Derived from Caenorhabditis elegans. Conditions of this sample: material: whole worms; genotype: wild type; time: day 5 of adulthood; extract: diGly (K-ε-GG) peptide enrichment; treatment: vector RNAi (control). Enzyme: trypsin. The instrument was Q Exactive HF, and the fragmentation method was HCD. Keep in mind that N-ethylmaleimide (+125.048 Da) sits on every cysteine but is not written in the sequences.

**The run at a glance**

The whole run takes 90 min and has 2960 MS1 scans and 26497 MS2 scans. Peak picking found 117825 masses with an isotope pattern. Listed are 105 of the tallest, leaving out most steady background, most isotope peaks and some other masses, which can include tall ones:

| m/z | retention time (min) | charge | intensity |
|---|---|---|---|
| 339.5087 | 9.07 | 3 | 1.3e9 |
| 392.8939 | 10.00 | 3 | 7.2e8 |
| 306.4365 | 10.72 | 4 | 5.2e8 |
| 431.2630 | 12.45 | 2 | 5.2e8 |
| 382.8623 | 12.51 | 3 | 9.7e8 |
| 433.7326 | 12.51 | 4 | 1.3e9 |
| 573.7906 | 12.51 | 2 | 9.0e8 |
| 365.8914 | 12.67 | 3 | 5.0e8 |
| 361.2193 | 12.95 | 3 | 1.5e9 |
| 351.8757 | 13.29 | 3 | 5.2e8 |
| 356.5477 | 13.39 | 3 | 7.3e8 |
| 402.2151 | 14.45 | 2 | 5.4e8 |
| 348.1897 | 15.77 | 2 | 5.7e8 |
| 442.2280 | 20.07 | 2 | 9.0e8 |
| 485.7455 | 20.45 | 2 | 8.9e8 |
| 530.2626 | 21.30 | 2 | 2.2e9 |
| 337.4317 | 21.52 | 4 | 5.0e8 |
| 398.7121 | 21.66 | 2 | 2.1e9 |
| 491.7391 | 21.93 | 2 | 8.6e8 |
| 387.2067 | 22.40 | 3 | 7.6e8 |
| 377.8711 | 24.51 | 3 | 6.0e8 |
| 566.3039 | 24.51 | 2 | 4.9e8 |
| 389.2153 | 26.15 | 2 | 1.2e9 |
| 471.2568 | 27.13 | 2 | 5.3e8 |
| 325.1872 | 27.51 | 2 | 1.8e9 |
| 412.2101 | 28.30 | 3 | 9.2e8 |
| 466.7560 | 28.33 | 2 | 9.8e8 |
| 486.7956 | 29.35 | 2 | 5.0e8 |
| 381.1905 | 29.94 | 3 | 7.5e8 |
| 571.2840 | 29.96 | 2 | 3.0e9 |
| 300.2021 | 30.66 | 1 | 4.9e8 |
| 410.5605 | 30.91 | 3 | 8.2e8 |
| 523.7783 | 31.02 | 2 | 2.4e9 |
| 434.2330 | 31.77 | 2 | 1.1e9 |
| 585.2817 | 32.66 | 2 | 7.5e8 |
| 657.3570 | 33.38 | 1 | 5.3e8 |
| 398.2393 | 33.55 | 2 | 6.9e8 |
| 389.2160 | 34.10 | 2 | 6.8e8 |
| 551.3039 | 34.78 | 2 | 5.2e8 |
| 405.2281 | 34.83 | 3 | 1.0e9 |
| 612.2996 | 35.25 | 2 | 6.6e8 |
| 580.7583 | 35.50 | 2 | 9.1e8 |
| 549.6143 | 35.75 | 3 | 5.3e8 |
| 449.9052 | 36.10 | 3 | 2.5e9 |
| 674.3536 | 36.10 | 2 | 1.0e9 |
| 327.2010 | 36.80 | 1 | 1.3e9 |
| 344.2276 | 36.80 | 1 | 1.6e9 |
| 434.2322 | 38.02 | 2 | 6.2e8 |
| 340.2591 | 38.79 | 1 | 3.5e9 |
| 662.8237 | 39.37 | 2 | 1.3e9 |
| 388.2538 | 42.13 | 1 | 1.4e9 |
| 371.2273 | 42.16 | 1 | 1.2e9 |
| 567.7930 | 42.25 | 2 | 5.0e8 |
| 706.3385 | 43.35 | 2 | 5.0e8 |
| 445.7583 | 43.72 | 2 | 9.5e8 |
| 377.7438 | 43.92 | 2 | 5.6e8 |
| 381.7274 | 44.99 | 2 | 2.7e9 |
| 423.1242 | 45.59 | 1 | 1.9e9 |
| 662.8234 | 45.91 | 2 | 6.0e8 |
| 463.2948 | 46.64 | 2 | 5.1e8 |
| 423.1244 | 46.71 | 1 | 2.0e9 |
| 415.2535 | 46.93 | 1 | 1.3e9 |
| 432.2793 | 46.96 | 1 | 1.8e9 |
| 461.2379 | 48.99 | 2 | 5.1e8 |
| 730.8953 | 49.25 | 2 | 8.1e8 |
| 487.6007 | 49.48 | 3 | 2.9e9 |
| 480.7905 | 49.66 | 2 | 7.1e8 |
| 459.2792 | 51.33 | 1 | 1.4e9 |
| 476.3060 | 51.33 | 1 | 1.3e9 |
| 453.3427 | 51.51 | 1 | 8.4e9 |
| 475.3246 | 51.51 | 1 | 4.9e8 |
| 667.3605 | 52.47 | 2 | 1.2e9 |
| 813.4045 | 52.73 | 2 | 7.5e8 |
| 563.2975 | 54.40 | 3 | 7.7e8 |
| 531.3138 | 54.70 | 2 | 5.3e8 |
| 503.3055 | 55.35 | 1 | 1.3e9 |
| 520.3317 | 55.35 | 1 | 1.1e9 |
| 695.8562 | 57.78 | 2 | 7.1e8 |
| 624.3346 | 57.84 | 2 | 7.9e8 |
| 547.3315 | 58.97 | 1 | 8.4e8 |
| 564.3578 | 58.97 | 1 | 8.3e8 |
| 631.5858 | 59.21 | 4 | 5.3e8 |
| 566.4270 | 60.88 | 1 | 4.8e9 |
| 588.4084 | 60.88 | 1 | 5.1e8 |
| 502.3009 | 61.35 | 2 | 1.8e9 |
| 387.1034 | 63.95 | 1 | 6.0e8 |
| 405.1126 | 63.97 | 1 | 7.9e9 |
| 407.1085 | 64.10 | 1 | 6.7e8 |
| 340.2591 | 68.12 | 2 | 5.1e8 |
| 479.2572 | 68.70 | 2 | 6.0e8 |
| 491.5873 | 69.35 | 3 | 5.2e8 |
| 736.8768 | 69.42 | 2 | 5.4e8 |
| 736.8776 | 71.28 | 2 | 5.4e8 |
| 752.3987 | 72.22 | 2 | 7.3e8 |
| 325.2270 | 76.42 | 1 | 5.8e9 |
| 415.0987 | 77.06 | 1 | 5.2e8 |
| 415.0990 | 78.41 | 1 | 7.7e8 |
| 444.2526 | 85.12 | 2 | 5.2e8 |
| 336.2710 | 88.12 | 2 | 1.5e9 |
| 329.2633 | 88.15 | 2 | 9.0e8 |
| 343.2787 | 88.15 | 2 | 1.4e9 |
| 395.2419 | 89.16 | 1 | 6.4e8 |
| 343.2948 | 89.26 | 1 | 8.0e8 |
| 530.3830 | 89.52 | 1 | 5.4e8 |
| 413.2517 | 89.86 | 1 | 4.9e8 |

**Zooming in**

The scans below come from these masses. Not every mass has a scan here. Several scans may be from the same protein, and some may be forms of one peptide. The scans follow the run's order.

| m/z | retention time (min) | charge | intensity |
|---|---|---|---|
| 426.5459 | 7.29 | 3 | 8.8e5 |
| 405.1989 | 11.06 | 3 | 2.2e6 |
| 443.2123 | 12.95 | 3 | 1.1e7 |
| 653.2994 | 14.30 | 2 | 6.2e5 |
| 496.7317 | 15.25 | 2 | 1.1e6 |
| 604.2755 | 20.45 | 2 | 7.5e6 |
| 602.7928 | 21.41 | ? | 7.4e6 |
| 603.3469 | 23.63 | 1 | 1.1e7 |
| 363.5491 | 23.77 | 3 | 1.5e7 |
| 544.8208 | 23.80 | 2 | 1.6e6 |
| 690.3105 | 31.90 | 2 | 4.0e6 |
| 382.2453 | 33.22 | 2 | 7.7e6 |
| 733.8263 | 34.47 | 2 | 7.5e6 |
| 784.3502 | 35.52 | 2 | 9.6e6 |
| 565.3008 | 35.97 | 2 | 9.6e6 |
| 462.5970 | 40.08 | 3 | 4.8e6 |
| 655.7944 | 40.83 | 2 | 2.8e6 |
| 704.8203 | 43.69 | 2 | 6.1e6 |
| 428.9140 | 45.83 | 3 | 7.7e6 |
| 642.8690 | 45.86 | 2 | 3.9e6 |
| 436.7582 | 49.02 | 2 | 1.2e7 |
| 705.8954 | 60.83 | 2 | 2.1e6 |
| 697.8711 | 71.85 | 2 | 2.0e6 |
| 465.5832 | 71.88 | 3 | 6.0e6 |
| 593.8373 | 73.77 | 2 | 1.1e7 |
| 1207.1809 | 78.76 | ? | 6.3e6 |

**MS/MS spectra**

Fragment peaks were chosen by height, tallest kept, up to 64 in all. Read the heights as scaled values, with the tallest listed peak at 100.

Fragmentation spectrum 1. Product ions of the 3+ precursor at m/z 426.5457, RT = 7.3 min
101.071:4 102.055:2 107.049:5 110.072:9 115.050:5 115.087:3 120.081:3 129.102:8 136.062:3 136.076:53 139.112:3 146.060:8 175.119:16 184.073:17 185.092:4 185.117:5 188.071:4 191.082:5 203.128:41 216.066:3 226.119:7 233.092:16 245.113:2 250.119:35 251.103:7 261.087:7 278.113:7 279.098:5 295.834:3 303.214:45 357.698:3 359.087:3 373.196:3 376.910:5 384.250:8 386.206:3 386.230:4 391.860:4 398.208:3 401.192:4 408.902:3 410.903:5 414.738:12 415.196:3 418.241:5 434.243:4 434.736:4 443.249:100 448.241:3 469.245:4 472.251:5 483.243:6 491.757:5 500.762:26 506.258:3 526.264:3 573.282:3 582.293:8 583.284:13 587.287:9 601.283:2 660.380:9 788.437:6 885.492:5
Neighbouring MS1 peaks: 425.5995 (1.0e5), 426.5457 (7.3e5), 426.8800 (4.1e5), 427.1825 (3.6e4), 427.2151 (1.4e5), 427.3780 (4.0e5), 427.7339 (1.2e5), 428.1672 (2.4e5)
Peptide candidates: {"NYDPQK[GG]DKR": "almost certain"}
Peak assignments: y1+ 175.119 | y2+ 303.214 | y3+ 418.241 | y4+ 660.380 | y5+ 788.437 | y6+ 885.492 | y6++ 443.249 | y6+++ 295.834 | y7++ 500.762 | y8++ 582.293 | b2+ 278.113 | y5-NH3++ 386.206 | y6-H2O++ 434.243 | y6-NH3++ 434.736 | y7-H2O++ 491.757 | b2-NH3+ 261.087 | a2+ 250.119 | internal-PQ 226.119 | internal-YD-CO 251.103 | internal-YD 279.098 | internal-DPQK[GG] 583.284 | Q immonium 101.071 | Y immonium 136.076

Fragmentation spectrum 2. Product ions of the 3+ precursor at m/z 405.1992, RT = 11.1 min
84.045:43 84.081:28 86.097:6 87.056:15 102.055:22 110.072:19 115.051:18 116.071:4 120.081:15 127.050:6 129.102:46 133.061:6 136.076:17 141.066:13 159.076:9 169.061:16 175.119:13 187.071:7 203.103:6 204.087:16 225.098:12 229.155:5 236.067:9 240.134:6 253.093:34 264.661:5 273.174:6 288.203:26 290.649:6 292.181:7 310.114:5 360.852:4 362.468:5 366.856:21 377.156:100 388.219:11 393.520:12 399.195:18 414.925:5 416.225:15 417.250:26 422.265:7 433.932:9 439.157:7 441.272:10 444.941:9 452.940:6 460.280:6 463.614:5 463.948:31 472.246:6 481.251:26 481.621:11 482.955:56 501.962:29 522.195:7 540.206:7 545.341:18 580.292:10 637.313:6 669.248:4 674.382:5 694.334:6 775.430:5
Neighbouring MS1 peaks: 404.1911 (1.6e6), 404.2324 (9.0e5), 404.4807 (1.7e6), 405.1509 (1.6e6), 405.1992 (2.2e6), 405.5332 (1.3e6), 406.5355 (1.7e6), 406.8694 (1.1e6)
Peptide candidates: {"DHGETEKEIR": "almost certain"}
Peak assignments: y1+ 175.119 | y2+ 288.203 | y3+ 417.250 | y4+ 545.341 | y4++ 273.174 | y5+ 674.382 | y6+ 775.430 | y6++ 388.219 | y8++ 481.251 | y9+++ 366.856 | b2+ 253.093 | b2++ 127.050 | b3+ 310.114 | b4+ 439.157 | b5+ 540.206 | b6+ 669.248 | y4-NH3++ 264.661 | y8-H2O++ 472.246 | b5-H2O+ 522.195 | a2+ 225.098 | parent-H2O+++ 399.195 | E-H2O immonium 84.045 | K-NH3 immonium 84.081 | L/I immonium 86.097 | E immonium 102.055 | H immonium 110.072

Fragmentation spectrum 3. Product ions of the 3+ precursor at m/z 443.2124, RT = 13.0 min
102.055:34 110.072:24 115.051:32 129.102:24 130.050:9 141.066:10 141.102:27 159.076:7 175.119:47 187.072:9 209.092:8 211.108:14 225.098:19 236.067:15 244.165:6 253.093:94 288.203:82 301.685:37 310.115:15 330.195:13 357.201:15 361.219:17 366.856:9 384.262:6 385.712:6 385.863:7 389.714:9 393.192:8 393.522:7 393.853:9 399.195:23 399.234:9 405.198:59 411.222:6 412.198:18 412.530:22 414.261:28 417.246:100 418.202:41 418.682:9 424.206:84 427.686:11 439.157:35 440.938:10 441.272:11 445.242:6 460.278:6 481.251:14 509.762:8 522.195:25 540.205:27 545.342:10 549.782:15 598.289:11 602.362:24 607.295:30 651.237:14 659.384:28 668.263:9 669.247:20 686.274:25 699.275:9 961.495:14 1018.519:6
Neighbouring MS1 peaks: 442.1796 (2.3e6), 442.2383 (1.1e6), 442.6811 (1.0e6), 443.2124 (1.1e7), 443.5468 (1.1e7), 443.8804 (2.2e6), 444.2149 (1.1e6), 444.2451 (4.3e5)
Compared with scan 2, the neutral mass is about 114.04 Da heavier. Shared peaks include that scan's b2+, b3+, b4+, b5+, b6+, y1+, y2+ and y3+. Moved by the same mass, divided by the ion's charge: that scan's y4+ to 659.384, y4++ to 330.195, y6++ to 445.242.
Peptide candidates: {"DHGETEK[GG]EIR": "almost certain"}
Peak assignments: y1+ 175.119 | y2+ 288.203 | y3+ 417.246 | y4+ 659.384 | y4++ 330.195 | y6++ 445.242 | y7+ 1018.519 | y7++ 509.762 | b2+ 253.093 | b3+ 310.115 | b4+ 439.157 | b5+ 540.205 | b6+ 669.247 | y3-H2O+ 399.234 | y5-H2O++ 385.712 | y9-NH3++ 598.289 | b5-H2O+ 522.195 | b6-H2O+ 651.237 | a2+ 225.098 | internal-GE-CO 159.076 | internal-GE 187.072 | E immonium 102.055 | H immonium 110.072

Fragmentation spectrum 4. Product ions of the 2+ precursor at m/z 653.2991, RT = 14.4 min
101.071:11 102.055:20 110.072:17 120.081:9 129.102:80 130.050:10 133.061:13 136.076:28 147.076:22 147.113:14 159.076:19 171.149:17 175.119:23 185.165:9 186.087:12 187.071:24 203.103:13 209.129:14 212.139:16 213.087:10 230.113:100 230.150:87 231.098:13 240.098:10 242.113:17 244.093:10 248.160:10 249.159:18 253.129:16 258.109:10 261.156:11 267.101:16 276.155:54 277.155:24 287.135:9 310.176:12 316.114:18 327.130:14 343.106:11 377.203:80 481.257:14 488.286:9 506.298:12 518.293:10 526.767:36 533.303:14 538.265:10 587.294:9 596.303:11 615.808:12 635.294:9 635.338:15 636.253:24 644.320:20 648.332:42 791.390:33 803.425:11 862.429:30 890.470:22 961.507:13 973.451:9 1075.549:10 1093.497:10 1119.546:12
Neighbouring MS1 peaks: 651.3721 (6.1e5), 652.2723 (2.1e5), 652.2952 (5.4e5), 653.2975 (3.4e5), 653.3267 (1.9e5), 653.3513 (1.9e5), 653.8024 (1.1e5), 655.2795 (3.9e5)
Peptide candidates: {"DAEQAGSEGNVTK": "almost certain"}
Peak assignments: y1+ 147.113 | y2+ 248.160 | y5+ 518.293 | y8+ 791.390 | y9+ 862.429 | b2+ 187.071 | b3+ 316.114 | y1-H2O+ 129.102 | y2-H2O+ 230.150 | y10-NH3+ 973.451 | a2+ 159.076 | Q immonium 101.071 | E immonium 102.055

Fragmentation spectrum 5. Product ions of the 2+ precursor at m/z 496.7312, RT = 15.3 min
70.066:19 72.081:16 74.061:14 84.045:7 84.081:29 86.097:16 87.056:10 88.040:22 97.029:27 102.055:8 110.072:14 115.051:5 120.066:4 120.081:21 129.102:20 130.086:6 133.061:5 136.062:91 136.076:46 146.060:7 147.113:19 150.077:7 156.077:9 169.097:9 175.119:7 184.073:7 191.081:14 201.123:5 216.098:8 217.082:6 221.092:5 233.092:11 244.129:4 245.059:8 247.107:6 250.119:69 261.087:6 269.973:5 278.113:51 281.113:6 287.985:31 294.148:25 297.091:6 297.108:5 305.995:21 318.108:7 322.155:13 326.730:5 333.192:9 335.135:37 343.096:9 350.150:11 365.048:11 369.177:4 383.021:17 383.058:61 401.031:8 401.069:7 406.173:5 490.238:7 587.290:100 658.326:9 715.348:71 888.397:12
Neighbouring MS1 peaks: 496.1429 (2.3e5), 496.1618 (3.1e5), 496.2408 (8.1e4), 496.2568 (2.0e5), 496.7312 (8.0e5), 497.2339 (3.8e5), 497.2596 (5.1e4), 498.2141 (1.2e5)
Peptide candidates: {"NYGAPGSGNR": "almost certain"}
Peak assignments: y1+ 175.119 | y5+ 490.238 | y6+ 587.290 | y6++ 294.148 | y7+ 658.326 | y8+ 715.348 | b2+ 278.113 | b3+ 335.135 | b4+ 406.173 | b2-NH3+ 261.087 | b3-NH3+ 318.108 | a1+ 87.056 | a2+ 250.119 | internal-AP 169.097 | internal-YG 221.092 | P immonium 70.066 | Y immonium 136.076

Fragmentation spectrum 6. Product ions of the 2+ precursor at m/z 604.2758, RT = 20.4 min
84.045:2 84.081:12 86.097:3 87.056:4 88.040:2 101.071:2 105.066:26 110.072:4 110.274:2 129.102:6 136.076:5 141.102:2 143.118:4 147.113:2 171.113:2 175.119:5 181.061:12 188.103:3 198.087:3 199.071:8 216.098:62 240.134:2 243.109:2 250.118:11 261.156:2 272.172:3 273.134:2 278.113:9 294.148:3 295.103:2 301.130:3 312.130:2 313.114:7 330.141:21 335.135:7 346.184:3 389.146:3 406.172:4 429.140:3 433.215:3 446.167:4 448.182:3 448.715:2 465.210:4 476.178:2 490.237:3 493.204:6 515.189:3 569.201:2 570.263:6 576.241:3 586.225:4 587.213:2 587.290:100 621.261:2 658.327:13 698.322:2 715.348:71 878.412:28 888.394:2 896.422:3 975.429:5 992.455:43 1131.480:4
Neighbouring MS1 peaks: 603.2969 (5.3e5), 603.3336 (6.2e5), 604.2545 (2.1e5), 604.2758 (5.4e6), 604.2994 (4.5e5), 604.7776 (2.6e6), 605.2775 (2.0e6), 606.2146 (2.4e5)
Compared with scan 5, this peptide measures about 215.09 Da heavier. Recurring here: that scan's y1+, y5+, y6+, y6++, y7+ and y8+. Shifted by that mass: scan 5's b2+ to 493.204 (b4+ here), b4+ to 621.261 (b6+ here).
Peptide candidates: {"SQNYGAPGSGNR": "almost certain"}
Peak assignments: y1+ 175.119 | y3+ 346.184 | y4+ 433.215 | y5+ 490.237 | y6+ 587.290 | y6++ 294.148 | y7+ 658.327 | y8+ 715.348 | y9+ 878.412 | y10+ 992.455 | b2+ 216.098 | b3+ 330.141 | b4+ 493.204 | b6+ 621.261 | y6-NH3+ 570.263 | y8-NH3+ 698.322 | y10-NH3+ 975.429 | b2-H2O+ 198.087 | b2-NH3+ 199.071 | b3-H2O+ 312.130 | b3-NH3+ 313.114 | b4-NH3+ 476.178 | a2+ 188.103 | a4+ 465.210 | internal-QN 243.109 | internal-NY-CO 250.118 | internal-NY 278.113 | internal-NYG 335.135 | internal-QNY 406.172 | Q-NH3 immonium 84.045 | N immonium 87.056 | Q immonium 101.071 | Y immonium 136.076

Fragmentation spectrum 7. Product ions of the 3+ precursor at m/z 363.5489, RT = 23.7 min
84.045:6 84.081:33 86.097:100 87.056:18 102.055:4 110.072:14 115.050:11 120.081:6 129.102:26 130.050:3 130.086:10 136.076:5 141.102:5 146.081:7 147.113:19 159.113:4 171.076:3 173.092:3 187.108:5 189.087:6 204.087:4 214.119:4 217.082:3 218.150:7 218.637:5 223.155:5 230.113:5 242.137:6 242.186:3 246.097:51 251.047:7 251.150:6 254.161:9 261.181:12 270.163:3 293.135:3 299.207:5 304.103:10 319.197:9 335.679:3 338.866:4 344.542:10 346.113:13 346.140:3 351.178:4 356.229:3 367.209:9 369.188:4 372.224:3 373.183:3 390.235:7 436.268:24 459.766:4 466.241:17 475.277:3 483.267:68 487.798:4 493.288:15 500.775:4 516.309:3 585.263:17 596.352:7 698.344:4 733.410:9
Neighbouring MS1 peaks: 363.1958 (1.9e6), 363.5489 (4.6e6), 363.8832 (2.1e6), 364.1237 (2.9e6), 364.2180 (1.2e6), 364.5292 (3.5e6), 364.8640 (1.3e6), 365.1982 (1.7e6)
Peptide candidates: {"LK[GG]HIPRPN": "highly likely"}
Peak assignments: y2+ 230.113 | y4+ 483.267 | y4++ 242.137 | y5+ 596.352 | y6+ 733.410 | y6++ 367.209 | b2+ 356.229 | b3+ 493.288 | y1-H2O+ 115.050 | y3-NH3+ 369.188 | y4-NH3+ 466.241 | b3-H2O+ 475.277 | L/I immonium 86.097 | N immonium 87.056 | H immonium 110.072

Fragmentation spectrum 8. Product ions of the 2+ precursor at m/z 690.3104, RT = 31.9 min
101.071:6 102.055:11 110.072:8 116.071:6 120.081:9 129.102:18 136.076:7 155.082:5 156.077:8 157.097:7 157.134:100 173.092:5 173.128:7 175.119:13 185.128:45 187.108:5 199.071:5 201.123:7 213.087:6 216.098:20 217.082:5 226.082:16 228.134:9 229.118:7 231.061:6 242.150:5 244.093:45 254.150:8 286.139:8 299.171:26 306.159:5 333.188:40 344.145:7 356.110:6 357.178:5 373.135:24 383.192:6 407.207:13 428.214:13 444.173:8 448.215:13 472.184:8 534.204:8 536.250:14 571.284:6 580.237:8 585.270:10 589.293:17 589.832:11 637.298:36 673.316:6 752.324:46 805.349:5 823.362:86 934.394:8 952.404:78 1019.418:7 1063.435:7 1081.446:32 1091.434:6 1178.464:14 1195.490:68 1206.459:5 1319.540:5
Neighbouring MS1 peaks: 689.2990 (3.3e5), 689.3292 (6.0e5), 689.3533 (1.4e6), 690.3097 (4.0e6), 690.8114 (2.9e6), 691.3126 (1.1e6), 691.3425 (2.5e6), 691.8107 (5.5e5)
Peptide candidates: {"AINEEADTETMR": "almost certain"}
Peak assignments: y1+ 175.119 | y2+ 306.159 | y3+ 407.207 | y4+ 536.250 | y5+ 637.298 | y6+ 752.324 | y7+ 823.362 | y8+ 952.404 | y9+ 1081.446 | y10+ 1195.490 | b2+ 185.128 | b3+ 299.171 | b4+ 428.214 | y7-H2O+ 805.349 | y8-H2O+ 934.394 | y9-H2O+ 1063.435 | y10-NH3+ 1178.464 | a2+ 157.134 | internal-DT-H2O 199.071 | internal-NE-CO 216.098 | internal-DT 217.082 | internal-NE-H2O 226.082 | internal-IN 228.134 | internal-NE 244.093 | internal-INE 357.178 | internal-NEE 373.135 | internal-NEEA 444.173 | E immonium 102.055

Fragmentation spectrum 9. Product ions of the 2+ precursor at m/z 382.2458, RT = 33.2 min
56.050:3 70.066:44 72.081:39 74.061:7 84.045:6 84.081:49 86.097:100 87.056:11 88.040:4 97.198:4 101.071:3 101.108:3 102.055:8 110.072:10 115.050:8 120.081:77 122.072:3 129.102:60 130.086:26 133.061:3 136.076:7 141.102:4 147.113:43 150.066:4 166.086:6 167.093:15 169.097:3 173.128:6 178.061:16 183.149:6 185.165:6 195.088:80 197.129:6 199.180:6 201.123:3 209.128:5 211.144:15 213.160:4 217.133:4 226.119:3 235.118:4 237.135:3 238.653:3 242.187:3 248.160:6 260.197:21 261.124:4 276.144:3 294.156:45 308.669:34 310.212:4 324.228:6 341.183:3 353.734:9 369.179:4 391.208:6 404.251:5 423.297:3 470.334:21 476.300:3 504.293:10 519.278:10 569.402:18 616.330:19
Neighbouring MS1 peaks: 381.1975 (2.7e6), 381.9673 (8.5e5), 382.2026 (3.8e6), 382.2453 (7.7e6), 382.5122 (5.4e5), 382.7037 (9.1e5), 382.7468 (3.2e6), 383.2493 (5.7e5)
Peptide candidates: {"GHVPILK": "almost certain"}
Peak assignments: y1+ 147.113 | y2+ 260.197 | y4+ 470.334 | y5+ 569.402 | y6++ 353.734 | b2+ 195.088 | b3+ 294.156 | b4+ 391.208 | b5+ 504.293 | y1-H2O+ 129.102 | y1-NH3+ 130.086 | y2-H2O+ 242.187 | b3-H2O+ 276.144 | a2+ 167.093 | a5+ 476.300 | internal-PI-CO 183.149 | internal-VP 197.129 | internal-PI 211.144 | internal-HV 237.135 | internal-VPI 310.212 | internal-PIL 324.228 | internal-VPIL 423.297 | P immonium 70.066 | V immonium 72.081 | K-NH3 immonium 84.081 | L/I immonium 86.097 | K immonium 101.108 | H immonium 110.072

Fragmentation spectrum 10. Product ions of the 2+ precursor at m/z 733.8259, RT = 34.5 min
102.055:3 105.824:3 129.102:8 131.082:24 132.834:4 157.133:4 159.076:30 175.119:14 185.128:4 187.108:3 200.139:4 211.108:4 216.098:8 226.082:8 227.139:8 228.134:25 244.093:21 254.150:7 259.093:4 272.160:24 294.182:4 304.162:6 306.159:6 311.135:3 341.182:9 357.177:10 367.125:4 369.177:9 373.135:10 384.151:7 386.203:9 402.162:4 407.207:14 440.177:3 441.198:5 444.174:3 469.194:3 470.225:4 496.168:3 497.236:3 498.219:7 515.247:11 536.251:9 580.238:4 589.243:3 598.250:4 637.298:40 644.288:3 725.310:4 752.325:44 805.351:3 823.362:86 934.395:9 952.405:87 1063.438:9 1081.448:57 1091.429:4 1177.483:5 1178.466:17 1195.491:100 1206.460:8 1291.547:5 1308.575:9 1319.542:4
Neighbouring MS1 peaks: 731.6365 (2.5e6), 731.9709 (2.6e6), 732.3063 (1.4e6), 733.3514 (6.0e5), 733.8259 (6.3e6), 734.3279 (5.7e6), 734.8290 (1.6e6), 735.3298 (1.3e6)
Relative to scan 8, this peptide measures about 87.03 Da heavier. Shared peaks include scan 8's y3+, y4+, y5+, y6+, y7+, y8+, y9+ and y10+. Moved by the same mass: that scan's b2+ to 272.160 (b3+ here), b3+ to 386.203 (b4+ here), b4+ to 515.247 (b5+ here).
Peptide candidates: {"SAINEEADTETMR": "almost certain"}
Peak assignments: y1+ 175.119 | y2+ 306.159 | y3+ 407.207 | y4+ 536.251 | y5+ 637.298 | y6+ 752.325 | y7+ 823.362 | y8+ 952.405 | y9+ 1081.448 | y10+ 1195.491 | y10++ 598.250 | y11+ 1308.575 | b2+ 159.076 | b3+ 272.160 | b4+ 386.203 | b5+ 515.247 | b6+ 644.288 | y7-H2O+ 805.351 | y8-H2O+ 934.395 | y9-H2O+ 1063.438 | y10-H2O+ 1177.483 | y10-NH3+ 1178.466 | y10-H2O++ 589.243 | y11-NH3+ 1291.547 | b3-H2O+ 254.150 | b4-NH3+ 369.177 | b5-H2O+ 497.236 | b5-NH3+ 498.219 | a2+ 131.082 | parent-NH3++ 725.310 | internal-AI-CO 157.133 | internal-AI 185.128 | internal-IN-CO 200.139 | internal-NE-CO 216.098 | internal-NE-H2O 226.082 | internal-IN 228.134 | internal-NE 244.093 | internal-EE 259.093 | internal-INE 357.177 | internal-NEE 373.135 | internal-NEEA 444.174 | E immonium 102.055

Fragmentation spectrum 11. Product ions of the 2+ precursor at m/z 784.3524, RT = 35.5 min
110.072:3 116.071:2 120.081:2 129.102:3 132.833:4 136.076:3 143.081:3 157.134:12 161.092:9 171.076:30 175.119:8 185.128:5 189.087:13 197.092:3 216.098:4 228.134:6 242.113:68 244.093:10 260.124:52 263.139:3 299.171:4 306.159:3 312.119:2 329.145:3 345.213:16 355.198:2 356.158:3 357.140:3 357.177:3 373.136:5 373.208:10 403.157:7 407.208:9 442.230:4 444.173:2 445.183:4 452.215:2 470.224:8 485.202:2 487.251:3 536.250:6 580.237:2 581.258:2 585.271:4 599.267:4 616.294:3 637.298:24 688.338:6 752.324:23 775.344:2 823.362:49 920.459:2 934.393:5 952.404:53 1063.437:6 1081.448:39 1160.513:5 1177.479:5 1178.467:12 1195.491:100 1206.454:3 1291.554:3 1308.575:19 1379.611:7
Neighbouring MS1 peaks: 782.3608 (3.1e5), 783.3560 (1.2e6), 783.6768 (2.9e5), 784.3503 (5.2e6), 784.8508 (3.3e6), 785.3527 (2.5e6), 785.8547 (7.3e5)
Relative to scan 10, this peptide measures about 101.05 Da heavier. Shared peaks include that scan's y4+, y5+, y6+, y7+, y8+, y9+, y10+ and y11+. Shifted by that mass: that scan's b2+ to 260.124 (b3+ here), b3+ to 373.208 (b4+ here), b4+ to 487.251 (b5+ here), b5+ to 616.294 (b6+ here).
Peptide candidates: {"TSAINEEADTETMR": "almost certain"}
Peak assignments: y1+ 175.119 | y2+ 306.159 | y3+ 407.208 | y4+ 536.250 | y5+ 637.298 | y6+ 752.324 | y7+ 823.362 | y8+ 952.404 | y9+ 1081.448 | y10+ 1195.491 | y11+ 1308.575 | y12+ 1379.611 | b2+ 189.087 | b3+ 260.124 | b4+ 373.208 | b5+ 487.251 | b6+ 616.294 | y8-H2O+ 934.393 | y9-H2O+ 1063.437 | y10-H2O+ 1177.479 | y10-NH3+ 1178.467 | y11-NH3+ 1291.554 | b2-H2O+ 171.076 | b3-H2O+ 242.113 | b4-H2O+ 355.198 | b5-NH3+ 470.224 | b6-NH3+ 599.267 | a2+ 161.092 | a4+ 345.213 | parent-H2O++ 775.344 | internal-AI-CO 157.134 | internal-AI 185.128 | internal-NE-CO 216.098 | internal-IN 228.134 | internal-NE 244.093 | internal-AIN 299.171 | internal-INE 357.177 | internal-NEE 373.136 | internal-NEEA 444.173

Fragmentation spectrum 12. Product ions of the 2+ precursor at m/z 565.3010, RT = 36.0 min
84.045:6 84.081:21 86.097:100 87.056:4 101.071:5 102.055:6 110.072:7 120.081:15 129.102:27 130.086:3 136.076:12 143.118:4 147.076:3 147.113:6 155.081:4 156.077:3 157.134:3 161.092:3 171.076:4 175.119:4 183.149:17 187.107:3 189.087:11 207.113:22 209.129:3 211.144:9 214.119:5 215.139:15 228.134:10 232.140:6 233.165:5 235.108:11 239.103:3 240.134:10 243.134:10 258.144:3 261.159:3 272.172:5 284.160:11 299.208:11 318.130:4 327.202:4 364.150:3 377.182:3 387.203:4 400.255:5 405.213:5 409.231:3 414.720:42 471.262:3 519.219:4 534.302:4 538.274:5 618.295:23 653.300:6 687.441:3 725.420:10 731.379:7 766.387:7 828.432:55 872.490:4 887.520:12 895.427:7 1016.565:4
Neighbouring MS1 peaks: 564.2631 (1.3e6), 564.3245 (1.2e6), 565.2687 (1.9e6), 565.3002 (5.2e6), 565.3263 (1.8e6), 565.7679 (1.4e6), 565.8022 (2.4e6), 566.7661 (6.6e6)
Peptide candidates: {"TSIPIGQNSGR": "almost certain"}
Peak assignments: y1+ 175.119 | y2+ 232.140 | y6+ 618.295 | y7+ 731.379 | y8+ 828.432 | y8++ 414.720 | y9++ 471.262 | b2+ 189.087 | b2-H2O+ 171.076 | b3-H2O+ 284.160 | a2+ 161.092 | internal-IP-CO 183.149 | internal-IP 211.144 | Q-NH3 immonium 84.045 | L/I immonium 86.097 | N immonium 87.056 | Q immonium 101.071

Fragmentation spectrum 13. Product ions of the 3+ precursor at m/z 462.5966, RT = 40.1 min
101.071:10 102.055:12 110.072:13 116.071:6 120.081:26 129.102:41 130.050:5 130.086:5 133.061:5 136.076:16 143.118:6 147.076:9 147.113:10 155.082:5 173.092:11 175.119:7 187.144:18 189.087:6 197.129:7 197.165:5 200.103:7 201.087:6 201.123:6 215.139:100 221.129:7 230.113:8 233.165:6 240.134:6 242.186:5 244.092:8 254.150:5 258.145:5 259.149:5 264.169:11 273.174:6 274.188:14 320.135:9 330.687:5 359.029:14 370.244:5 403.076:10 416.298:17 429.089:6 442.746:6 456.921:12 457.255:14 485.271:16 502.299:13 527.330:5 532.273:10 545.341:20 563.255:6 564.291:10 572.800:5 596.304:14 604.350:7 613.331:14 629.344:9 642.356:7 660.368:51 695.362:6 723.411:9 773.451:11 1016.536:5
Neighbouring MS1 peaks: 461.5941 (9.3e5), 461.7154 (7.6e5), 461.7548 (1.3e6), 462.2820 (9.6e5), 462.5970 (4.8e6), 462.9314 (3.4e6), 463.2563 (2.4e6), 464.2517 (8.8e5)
Peptide candidates: {"KLQDQLDELRK": "almost certain"}
Peak assignments: y1+ 147.113 | y3+ 416.298 | y4+ 545.341 | y4++ 273.174 | y5+ 660.368 | y5++ 330.687 | y6+ 773.451 | y8+ 1016.536 | y9++ 572.800 | y10++ 629.344 | b2+ 242.186 | b3+ 370.244 | b4+ 485.271 | b5+ 613.331 | y1-H2O+ 129.102 | y1-NH3+ 130.086 | y4-H2O+ 527.330 | y4-H2O++ 264.169 | y5-H2O+ 642.356 | y7-NH3++ 442.746 | y9-NH3++ 564.291 | b5-NH3+ 596.304 | parent-NH3+++ 456.921 | Q immonium 101.071 | E immonium 102.055 | parent-NH3+++ isotope 457.255

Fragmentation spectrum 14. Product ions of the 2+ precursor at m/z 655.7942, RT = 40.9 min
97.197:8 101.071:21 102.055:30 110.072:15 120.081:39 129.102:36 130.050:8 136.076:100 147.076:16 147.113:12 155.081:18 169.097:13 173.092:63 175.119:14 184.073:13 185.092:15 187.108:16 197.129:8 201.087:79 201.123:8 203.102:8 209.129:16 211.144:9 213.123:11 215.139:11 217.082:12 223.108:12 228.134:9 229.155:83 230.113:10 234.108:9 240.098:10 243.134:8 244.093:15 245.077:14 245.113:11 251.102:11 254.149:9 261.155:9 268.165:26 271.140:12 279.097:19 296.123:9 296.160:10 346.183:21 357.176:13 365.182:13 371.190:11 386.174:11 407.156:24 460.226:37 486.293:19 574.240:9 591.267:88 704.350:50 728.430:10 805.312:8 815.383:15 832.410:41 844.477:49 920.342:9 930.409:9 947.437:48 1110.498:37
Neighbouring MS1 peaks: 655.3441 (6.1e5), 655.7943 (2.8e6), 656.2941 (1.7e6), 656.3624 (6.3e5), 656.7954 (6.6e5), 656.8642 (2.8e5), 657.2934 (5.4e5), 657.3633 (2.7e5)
Peptide candidates: {"AEYDQIMNGNR": "almost certain"}
Peak assignments: y1+ 175.119 | y3+ 346.183 | y4+ 460.226 | y5+ 591.267 | y6+ 704.350 | y7+ 832.410 | y8+ 947.437 | y9+ 1110.498 | b2+ 201.087 | y5-NH3+ 574.240 | y7-NH3+ 815.383 | y8-NH3+ 930.409 | a2+ 173.092 | internal-DQ 244.093 | internal-YD-CO 251.102 | internal-YD 279.097 | internal-DQI 357.176 | internal-YDQ 407.156 | Q immonium 101.071 | E immonium 102.055 | Y immonium 136.076

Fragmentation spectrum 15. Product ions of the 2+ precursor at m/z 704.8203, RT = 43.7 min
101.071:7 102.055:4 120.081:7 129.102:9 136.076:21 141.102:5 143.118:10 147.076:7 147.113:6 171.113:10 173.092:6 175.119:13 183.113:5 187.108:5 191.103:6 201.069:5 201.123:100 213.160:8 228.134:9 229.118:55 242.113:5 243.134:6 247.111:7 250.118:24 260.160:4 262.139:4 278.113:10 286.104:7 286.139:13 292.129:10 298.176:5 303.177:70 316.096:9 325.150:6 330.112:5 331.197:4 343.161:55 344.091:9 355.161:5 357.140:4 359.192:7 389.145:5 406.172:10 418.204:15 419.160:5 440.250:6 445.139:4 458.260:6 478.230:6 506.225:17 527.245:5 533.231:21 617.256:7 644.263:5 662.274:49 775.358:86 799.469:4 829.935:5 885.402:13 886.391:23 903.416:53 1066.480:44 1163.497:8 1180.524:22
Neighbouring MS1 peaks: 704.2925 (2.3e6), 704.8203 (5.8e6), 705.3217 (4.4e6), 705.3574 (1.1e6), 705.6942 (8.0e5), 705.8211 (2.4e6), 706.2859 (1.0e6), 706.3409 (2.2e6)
Peptide candidates: {"DLNYQLEDDQR": "almost certain"}
Peak assignments: y1+ 175.119 | y2+ 303.177 | y3+ 418.204 | y4+ 533.231 | y5+ 662.274 | y6+ 775.358 | y7+ 903.416 | y8+ 1066.480 | y9+ 1180.524 | b2+ 229.118 | b3+ 343.161 | b4+ 506.225 | y5-H2O+ 644.263 | y7-H2O+ 885.402 | y7-NH3+ 886.391 | y9-NH3+ 1163.497 | b3-H2O+ 325.150 | b5-NH3+ 617.256 | a2+ 201.123 | a4+ 478.230 | internal-LN 228.134 | internal-LE 243.134 | internal-NY-CO 250.118 | internal-NY 278.113 | internal-YQ 292.129 | internal-NYQ 406.172 | Q immonium 101.071 | E immonium 102.055 | Y immonium 136.076

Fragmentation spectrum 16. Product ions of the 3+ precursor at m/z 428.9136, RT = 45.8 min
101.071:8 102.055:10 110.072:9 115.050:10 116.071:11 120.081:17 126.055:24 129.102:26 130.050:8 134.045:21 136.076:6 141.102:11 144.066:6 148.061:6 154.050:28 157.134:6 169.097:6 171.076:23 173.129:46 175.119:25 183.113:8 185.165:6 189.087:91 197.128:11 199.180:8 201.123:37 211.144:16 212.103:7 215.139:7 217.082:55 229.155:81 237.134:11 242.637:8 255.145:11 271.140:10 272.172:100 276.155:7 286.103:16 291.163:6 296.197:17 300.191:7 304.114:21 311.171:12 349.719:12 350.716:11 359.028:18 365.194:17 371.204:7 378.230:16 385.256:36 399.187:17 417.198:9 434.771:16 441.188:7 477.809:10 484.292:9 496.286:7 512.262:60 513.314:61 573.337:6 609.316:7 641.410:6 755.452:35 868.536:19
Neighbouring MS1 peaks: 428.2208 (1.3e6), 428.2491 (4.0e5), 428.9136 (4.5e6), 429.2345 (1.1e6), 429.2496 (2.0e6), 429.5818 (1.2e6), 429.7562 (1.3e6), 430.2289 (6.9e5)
Peptide candidates: {"SESLIK[GG]QIPR": "almost certain"}
Peak assignments: y1+ 175.119 | y2+ 272.172 | y3+ 385.256 | y4+ 513.314 | y5+ 755.452 | y5++ 378.230 | y6+ 868.536 | y6++ 434.771 | b2+ 217.082 | b3+ 304.114 | b4+ 417.198 | y2-NH3+ 255.145 | y4-NH3+ 496.286 | b3-H2O+ 286.103 | b4-H2O+ 399.187 | a2+ 189.087 | internal-SL-CO 173.129 | internal-SL-H2O 183.113 | internal-SL 201.123 | internal-IP 211.144 | internal-K[GG]Q 371.204 | Q immonium 101.071 | E immonium 102.055

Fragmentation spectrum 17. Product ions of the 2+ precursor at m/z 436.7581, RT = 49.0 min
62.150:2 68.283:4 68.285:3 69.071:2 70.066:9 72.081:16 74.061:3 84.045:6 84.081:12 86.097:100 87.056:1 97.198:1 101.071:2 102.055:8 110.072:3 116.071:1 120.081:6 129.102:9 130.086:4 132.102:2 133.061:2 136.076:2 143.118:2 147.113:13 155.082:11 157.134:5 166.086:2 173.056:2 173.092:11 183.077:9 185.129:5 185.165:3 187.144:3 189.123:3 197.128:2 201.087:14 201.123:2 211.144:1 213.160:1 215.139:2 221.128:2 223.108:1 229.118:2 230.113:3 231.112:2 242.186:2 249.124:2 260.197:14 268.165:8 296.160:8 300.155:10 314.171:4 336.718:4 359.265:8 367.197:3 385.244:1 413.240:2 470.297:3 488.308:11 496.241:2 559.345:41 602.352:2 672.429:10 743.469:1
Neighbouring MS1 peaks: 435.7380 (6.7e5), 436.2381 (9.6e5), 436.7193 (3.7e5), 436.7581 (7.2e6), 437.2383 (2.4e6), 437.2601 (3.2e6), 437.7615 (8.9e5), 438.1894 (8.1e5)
Peptide candidates: {"EAIAEVLK": "almost certain"}
Peak assignments: y1+ 147.113 | y2+ 260.197 | y3+ 359.265 | y4+ 488.308 | y5+ 559.345 | y6+ 672.429 | y6++ 336.718 | y7+ 743.469 | b2+ 201.087 | b3+ 314.171 | y1-H2O+ 129.102 | y1-NH3+ 130.086 | y2-H2O+ 242.186 | y4-H2O+ 470.297 | b2-H2O+ 183.077 | b3-H2O+ 296.160 | b4-H2O+ 367.197 | b5-H2O+ 496.241 | a1+ 102.055 | a2+ 173.092 | internal-AI-CO 157.134 | internal-AI 185.129 | internal-VL-CO 185.165 | internal-EV-CO 201.123 | internal-VL 213.160 | internal-EV 229.118 | internal-AEV 300.155 | internal-IAEV 413.240 | V immonium 72.081 | E-H2O immonium 84.045 | K-NH3 immonium 84.081 | L/I immonium 86.097

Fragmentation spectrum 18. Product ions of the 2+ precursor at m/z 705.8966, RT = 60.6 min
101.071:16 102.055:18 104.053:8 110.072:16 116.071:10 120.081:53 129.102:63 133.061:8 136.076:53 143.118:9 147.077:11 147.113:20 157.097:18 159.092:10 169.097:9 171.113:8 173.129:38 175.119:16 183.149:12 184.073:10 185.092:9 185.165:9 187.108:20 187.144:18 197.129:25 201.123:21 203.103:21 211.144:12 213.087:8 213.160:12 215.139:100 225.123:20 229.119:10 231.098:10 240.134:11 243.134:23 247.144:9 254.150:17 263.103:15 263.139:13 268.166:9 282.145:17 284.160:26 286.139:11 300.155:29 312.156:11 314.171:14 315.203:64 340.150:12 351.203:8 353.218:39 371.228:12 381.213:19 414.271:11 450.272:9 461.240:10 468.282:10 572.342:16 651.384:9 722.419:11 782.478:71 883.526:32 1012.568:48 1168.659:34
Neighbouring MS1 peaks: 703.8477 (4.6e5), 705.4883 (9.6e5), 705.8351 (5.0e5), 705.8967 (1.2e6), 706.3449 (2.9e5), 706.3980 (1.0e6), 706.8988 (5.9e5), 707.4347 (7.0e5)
Peptide candidates: {"EIGVETPIGTVPAK": "almost certain"}
Peak assignments: y1+ 147.113 | y3+ 315.203 | y4+ 414.271 | y6+ 572.342 | y8+ 782.478 | y9+ 883.526 | y10+ 1012.568 | y12+ 1168.659 | b2+ 243.134 | b3+ 300.155 | y1-H2O+ 129.102 | y2-NH3+ 201.123 | b2-H2O+ 225.123 | b3-H2O+ 282.145 | b4-H2O+ 381.213 | a1+ 102.055 | a2+ 215.139 | internal-IG-CO 143.118 | internal-GV 157.097 | internal-PA 169.097 | internal-IG 171.113 | internal-PI-CO 183.149 | internal-VP 197.129 | internal-ET-CO 203.103 | internal-PI 211.144 | internal-ET-H2O 213.087 | internal-VE 229.119 | internal-ET 231.098 | internal-PIG 268.166 | internal-GVE 286.139 | internal-IGTV 371.228 | internal-PIGTV 468.282

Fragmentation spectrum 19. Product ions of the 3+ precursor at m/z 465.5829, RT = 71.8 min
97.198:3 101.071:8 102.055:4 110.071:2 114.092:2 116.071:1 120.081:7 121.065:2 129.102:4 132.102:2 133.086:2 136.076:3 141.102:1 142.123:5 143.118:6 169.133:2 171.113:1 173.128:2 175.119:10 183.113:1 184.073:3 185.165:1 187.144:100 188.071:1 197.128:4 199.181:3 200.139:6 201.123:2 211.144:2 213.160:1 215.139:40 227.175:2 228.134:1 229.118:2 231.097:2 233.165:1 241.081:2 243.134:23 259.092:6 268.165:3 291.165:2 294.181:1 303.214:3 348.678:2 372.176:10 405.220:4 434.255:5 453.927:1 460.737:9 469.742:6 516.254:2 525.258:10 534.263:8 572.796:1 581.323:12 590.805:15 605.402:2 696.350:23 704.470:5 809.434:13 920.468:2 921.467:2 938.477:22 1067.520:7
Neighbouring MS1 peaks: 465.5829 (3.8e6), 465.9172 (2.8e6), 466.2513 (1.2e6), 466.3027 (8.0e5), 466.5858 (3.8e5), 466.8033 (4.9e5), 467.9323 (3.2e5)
Peptide candidates: {"TILEEIDFMKR": "almost certain"}
Peak assignments: y1+ 175.119 | y2+ 303.214 | y3+ 434.255 | y4+ 581.323 | y4++ 291.165 | y5+ 696.350 | y5++ 348.678 | y6+ 809.434 | y6++ 405.220 | y7+ 938.477 | y7++ 469.742 | y8+ 1067.520 | y8++ 534.263 | y9++ 590.805 | b2+ 215.139 | y7-H2O+ 920.468 | y7-H2O++ 460.737 | y8-H2O++ 525.258 | b2-H2O+ 197.128 | a2+ 187.144 | internal-IL-CO 199.181 | internal-ID-CO 201.123 | internal-IL 227.175 | internal-ID 229.118 | internal-EE-CO 231.097 | internal-EE-H2O 241.081 | internal-LE 243.134 | internal-EE 259.092 | internal-LEE 372.176 | E immonium 102.055 | F immonium 120.081

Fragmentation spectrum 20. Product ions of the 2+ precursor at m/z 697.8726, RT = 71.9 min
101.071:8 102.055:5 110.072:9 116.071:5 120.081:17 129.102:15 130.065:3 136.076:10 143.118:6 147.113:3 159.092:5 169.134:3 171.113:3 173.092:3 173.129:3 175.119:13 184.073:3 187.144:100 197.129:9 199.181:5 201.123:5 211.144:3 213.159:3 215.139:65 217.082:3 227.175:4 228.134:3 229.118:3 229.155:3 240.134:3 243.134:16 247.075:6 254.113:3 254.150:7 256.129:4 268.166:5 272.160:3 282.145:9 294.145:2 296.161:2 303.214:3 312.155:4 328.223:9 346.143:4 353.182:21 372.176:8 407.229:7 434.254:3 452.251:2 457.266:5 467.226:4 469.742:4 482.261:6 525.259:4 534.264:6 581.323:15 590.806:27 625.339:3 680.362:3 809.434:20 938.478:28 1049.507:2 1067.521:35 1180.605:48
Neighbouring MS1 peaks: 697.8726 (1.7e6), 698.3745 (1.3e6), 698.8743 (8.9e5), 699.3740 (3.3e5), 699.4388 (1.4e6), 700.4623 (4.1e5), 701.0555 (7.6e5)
Same neutral mass as scan 19, at another charge and at about the same time. Recurring here: scan 19's y3+, y4+, y6+, y7+, y7++, y8+, y8++ and y9++.
Peptide candidates: {"TILEEIDFMKR": "almost certain"}
Peak assignments: y1+ 175.119 | y2+ 303.214 | y3+ 434.254 | y4+ 581.323 | y6+ 809.434 | y7+ 938.478 | y7++ 469.742 | y8+ 1067.521 | y8++ 534.264 | y9+ 1180.605 | y9++ 590.806 | b2+ 215.139 | b3+ 328.223 | b4+ 457.266 | y8-H2O+ 1049.507 | y8-H2O++ 525.259 | b2-H2O+ 197.129 | a2+ 187.144 | internal-IL-CO 199.181 | internal-ID-CO 201.123 | internal-IL 227.175 | internal-ID 229.118 | internal-LE 243.134 | internal-LEE 372.176 | E immonium 102.055 | F immonium 120.081

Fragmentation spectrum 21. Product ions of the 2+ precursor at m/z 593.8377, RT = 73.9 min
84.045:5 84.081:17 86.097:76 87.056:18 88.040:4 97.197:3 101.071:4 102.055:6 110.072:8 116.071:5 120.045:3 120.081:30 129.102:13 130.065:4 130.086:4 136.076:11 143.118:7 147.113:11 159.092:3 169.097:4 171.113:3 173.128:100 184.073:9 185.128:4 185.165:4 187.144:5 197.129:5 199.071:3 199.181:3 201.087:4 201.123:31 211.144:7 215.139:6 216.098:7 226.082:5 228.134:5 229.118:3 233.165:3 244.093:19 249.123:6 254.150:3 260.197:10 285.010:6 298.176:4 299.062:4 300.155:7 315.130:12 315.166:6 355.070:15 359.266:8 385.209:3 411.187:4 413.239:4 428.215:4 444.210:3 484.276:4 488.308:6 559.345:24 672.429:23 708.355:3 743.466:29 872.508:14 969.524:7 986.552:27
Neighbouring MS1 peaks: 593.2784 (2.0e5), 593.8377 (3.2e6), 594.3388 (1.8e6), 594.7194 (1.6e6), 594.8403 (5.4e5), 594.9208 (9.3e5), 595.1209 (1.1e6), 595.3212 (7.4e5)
Relative to scan 17, the neutral mass is about 314.16 Da heavier. The peaks in common include that scan's y1+, y2+, y3+, y4+, y5+, y6+ and y7+.
Peptide candidates: {"SLNEAIAEVLK": "almost certain"}
Peak assignments: y1+ 147.113 | y2+ 260.197 | y3+ 359.266 | y4+ 488.308 | y5+ 559.345 | y6+ 672.429 | y7+ 743.466 | y8+ 872.508 | y9+ 986.552 | b2+ 201.123 | b3+ 315.166 | b4+ 444.210 | y1-H2O+ 129.102 | y1-NH3+ 130.086 | y9-NH3+ 969.524 | a2+ 173.128 | internal-AI 185.128 | internal-EA 201.087 | internal-NE-CO 216.098 | internal-NE-H2O 226.082 | internal-LN 228.134 | internal-EV 229.118 | internal-NE 244.093 | internal-AEV 300.155 | internal-NEA 315.130 | internal-EAIA 385.209 | internal-IAEV 413.239 | internal-LNEA 428.215 | E-H2O immonium 84.045 | K-NH3 immonium 84.081 | L/I immonium 86.097 | N immonium 87.056 | E immonium 102.055

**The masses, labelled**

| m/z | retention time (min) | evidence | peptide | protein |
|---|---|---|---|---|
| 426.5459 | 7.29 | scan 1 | NYDPQK[GG]DKR | rpl-10a |
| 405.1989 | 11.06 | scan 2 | DHGETEKEIR | mua-6 |
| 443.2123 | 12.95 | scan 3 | DHGETEK[GG]EIR | mua-6 |
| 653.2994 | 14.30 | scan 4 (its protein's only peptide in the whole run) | DAEQAGSEGNVTK | luc-7l3 (rests on one peptide) |
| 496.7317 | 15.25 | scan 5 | NYGAPGSGNR | mua-6 |
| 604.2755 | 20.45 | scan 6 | SQNYGAPGSGNR | mua-6 |
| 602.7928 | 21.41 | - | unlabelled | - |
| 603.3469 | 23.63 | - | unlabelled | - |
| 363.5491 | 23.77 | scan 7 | LK[GG]HIPRPN | rpl-10a |
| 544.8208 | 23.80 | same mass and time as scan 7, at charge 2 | LK[GG]HIPRPN | rpl-10a |
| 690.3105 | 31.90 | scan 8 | AINEEADTETMR | mua-6 |
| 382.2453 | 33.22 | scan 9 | GHVPILK | pck-2 |
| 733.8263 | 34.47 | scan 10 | SAINEEADTETMR | mua-6 |
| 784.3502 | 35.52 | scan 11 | TSAINEEADTETMR | mua-6 |
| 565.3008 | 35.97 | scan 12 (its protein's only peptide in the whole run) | TSIPIGQNSGR | csc-1 (rests on one peptide) |
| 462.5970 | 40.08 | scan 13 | KLQDQLDELRK | mua-6 |
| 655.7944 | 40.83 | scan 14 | AEYDQIMNGNR | mua-6 |
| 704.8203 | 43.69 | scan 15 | DLNYQLEDDQR | mua-6 (or a close relative) |
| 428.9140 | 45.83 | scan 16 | SESLIK[GG]QIPR | rpl-10a |
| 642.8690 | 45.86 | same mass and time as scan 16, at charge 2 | SESLIK[GG]QIPR | rpl-10a |
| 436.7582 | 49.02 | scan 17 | EAIAEVLK | rpl-10a |
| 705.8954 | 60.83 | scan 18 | EIGVETPIGTVPAK | pck-2 |
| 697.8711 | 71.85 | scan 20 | TILEEIDFMKR | mua-6 (or a close relative) |
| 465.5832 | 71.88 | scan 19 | TILEEIDFMKR | mua-6 (or a close relative) |
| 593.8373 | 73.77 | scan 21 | SLNEAIAEVLK | rpl-10a |
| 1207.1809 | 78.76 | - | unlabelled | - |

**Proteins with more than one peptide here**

- Scans 1, 7, 16, 17 and 21: 5 peptides of Large ribosomal subunit protein uL1 (rpl-10a, Q9N4I4). These scans cover residues 8-18, 39-47, 54-61 and 112-121 of its 216 residues.
- Scans 2, 3, 5, 6, 8, 10, 11, 13, 14, 15, 19 and 20: 10 peptides of Intermediate filament protein ifa-2 (mua-6, O02365). These scans cover residues 25-36, 138-158, 239-249, 287-297, 359-369 and 436-449 of its 581 residues. 2 of the peptides could also come from a close relative.
- Scans 9 and 18: 2 peptides of Phosphoenolpyruvate carboxykinase [GTP] (pck-2, O02286). These scans cover residues 41-47 and 580-593 of its 654 residues.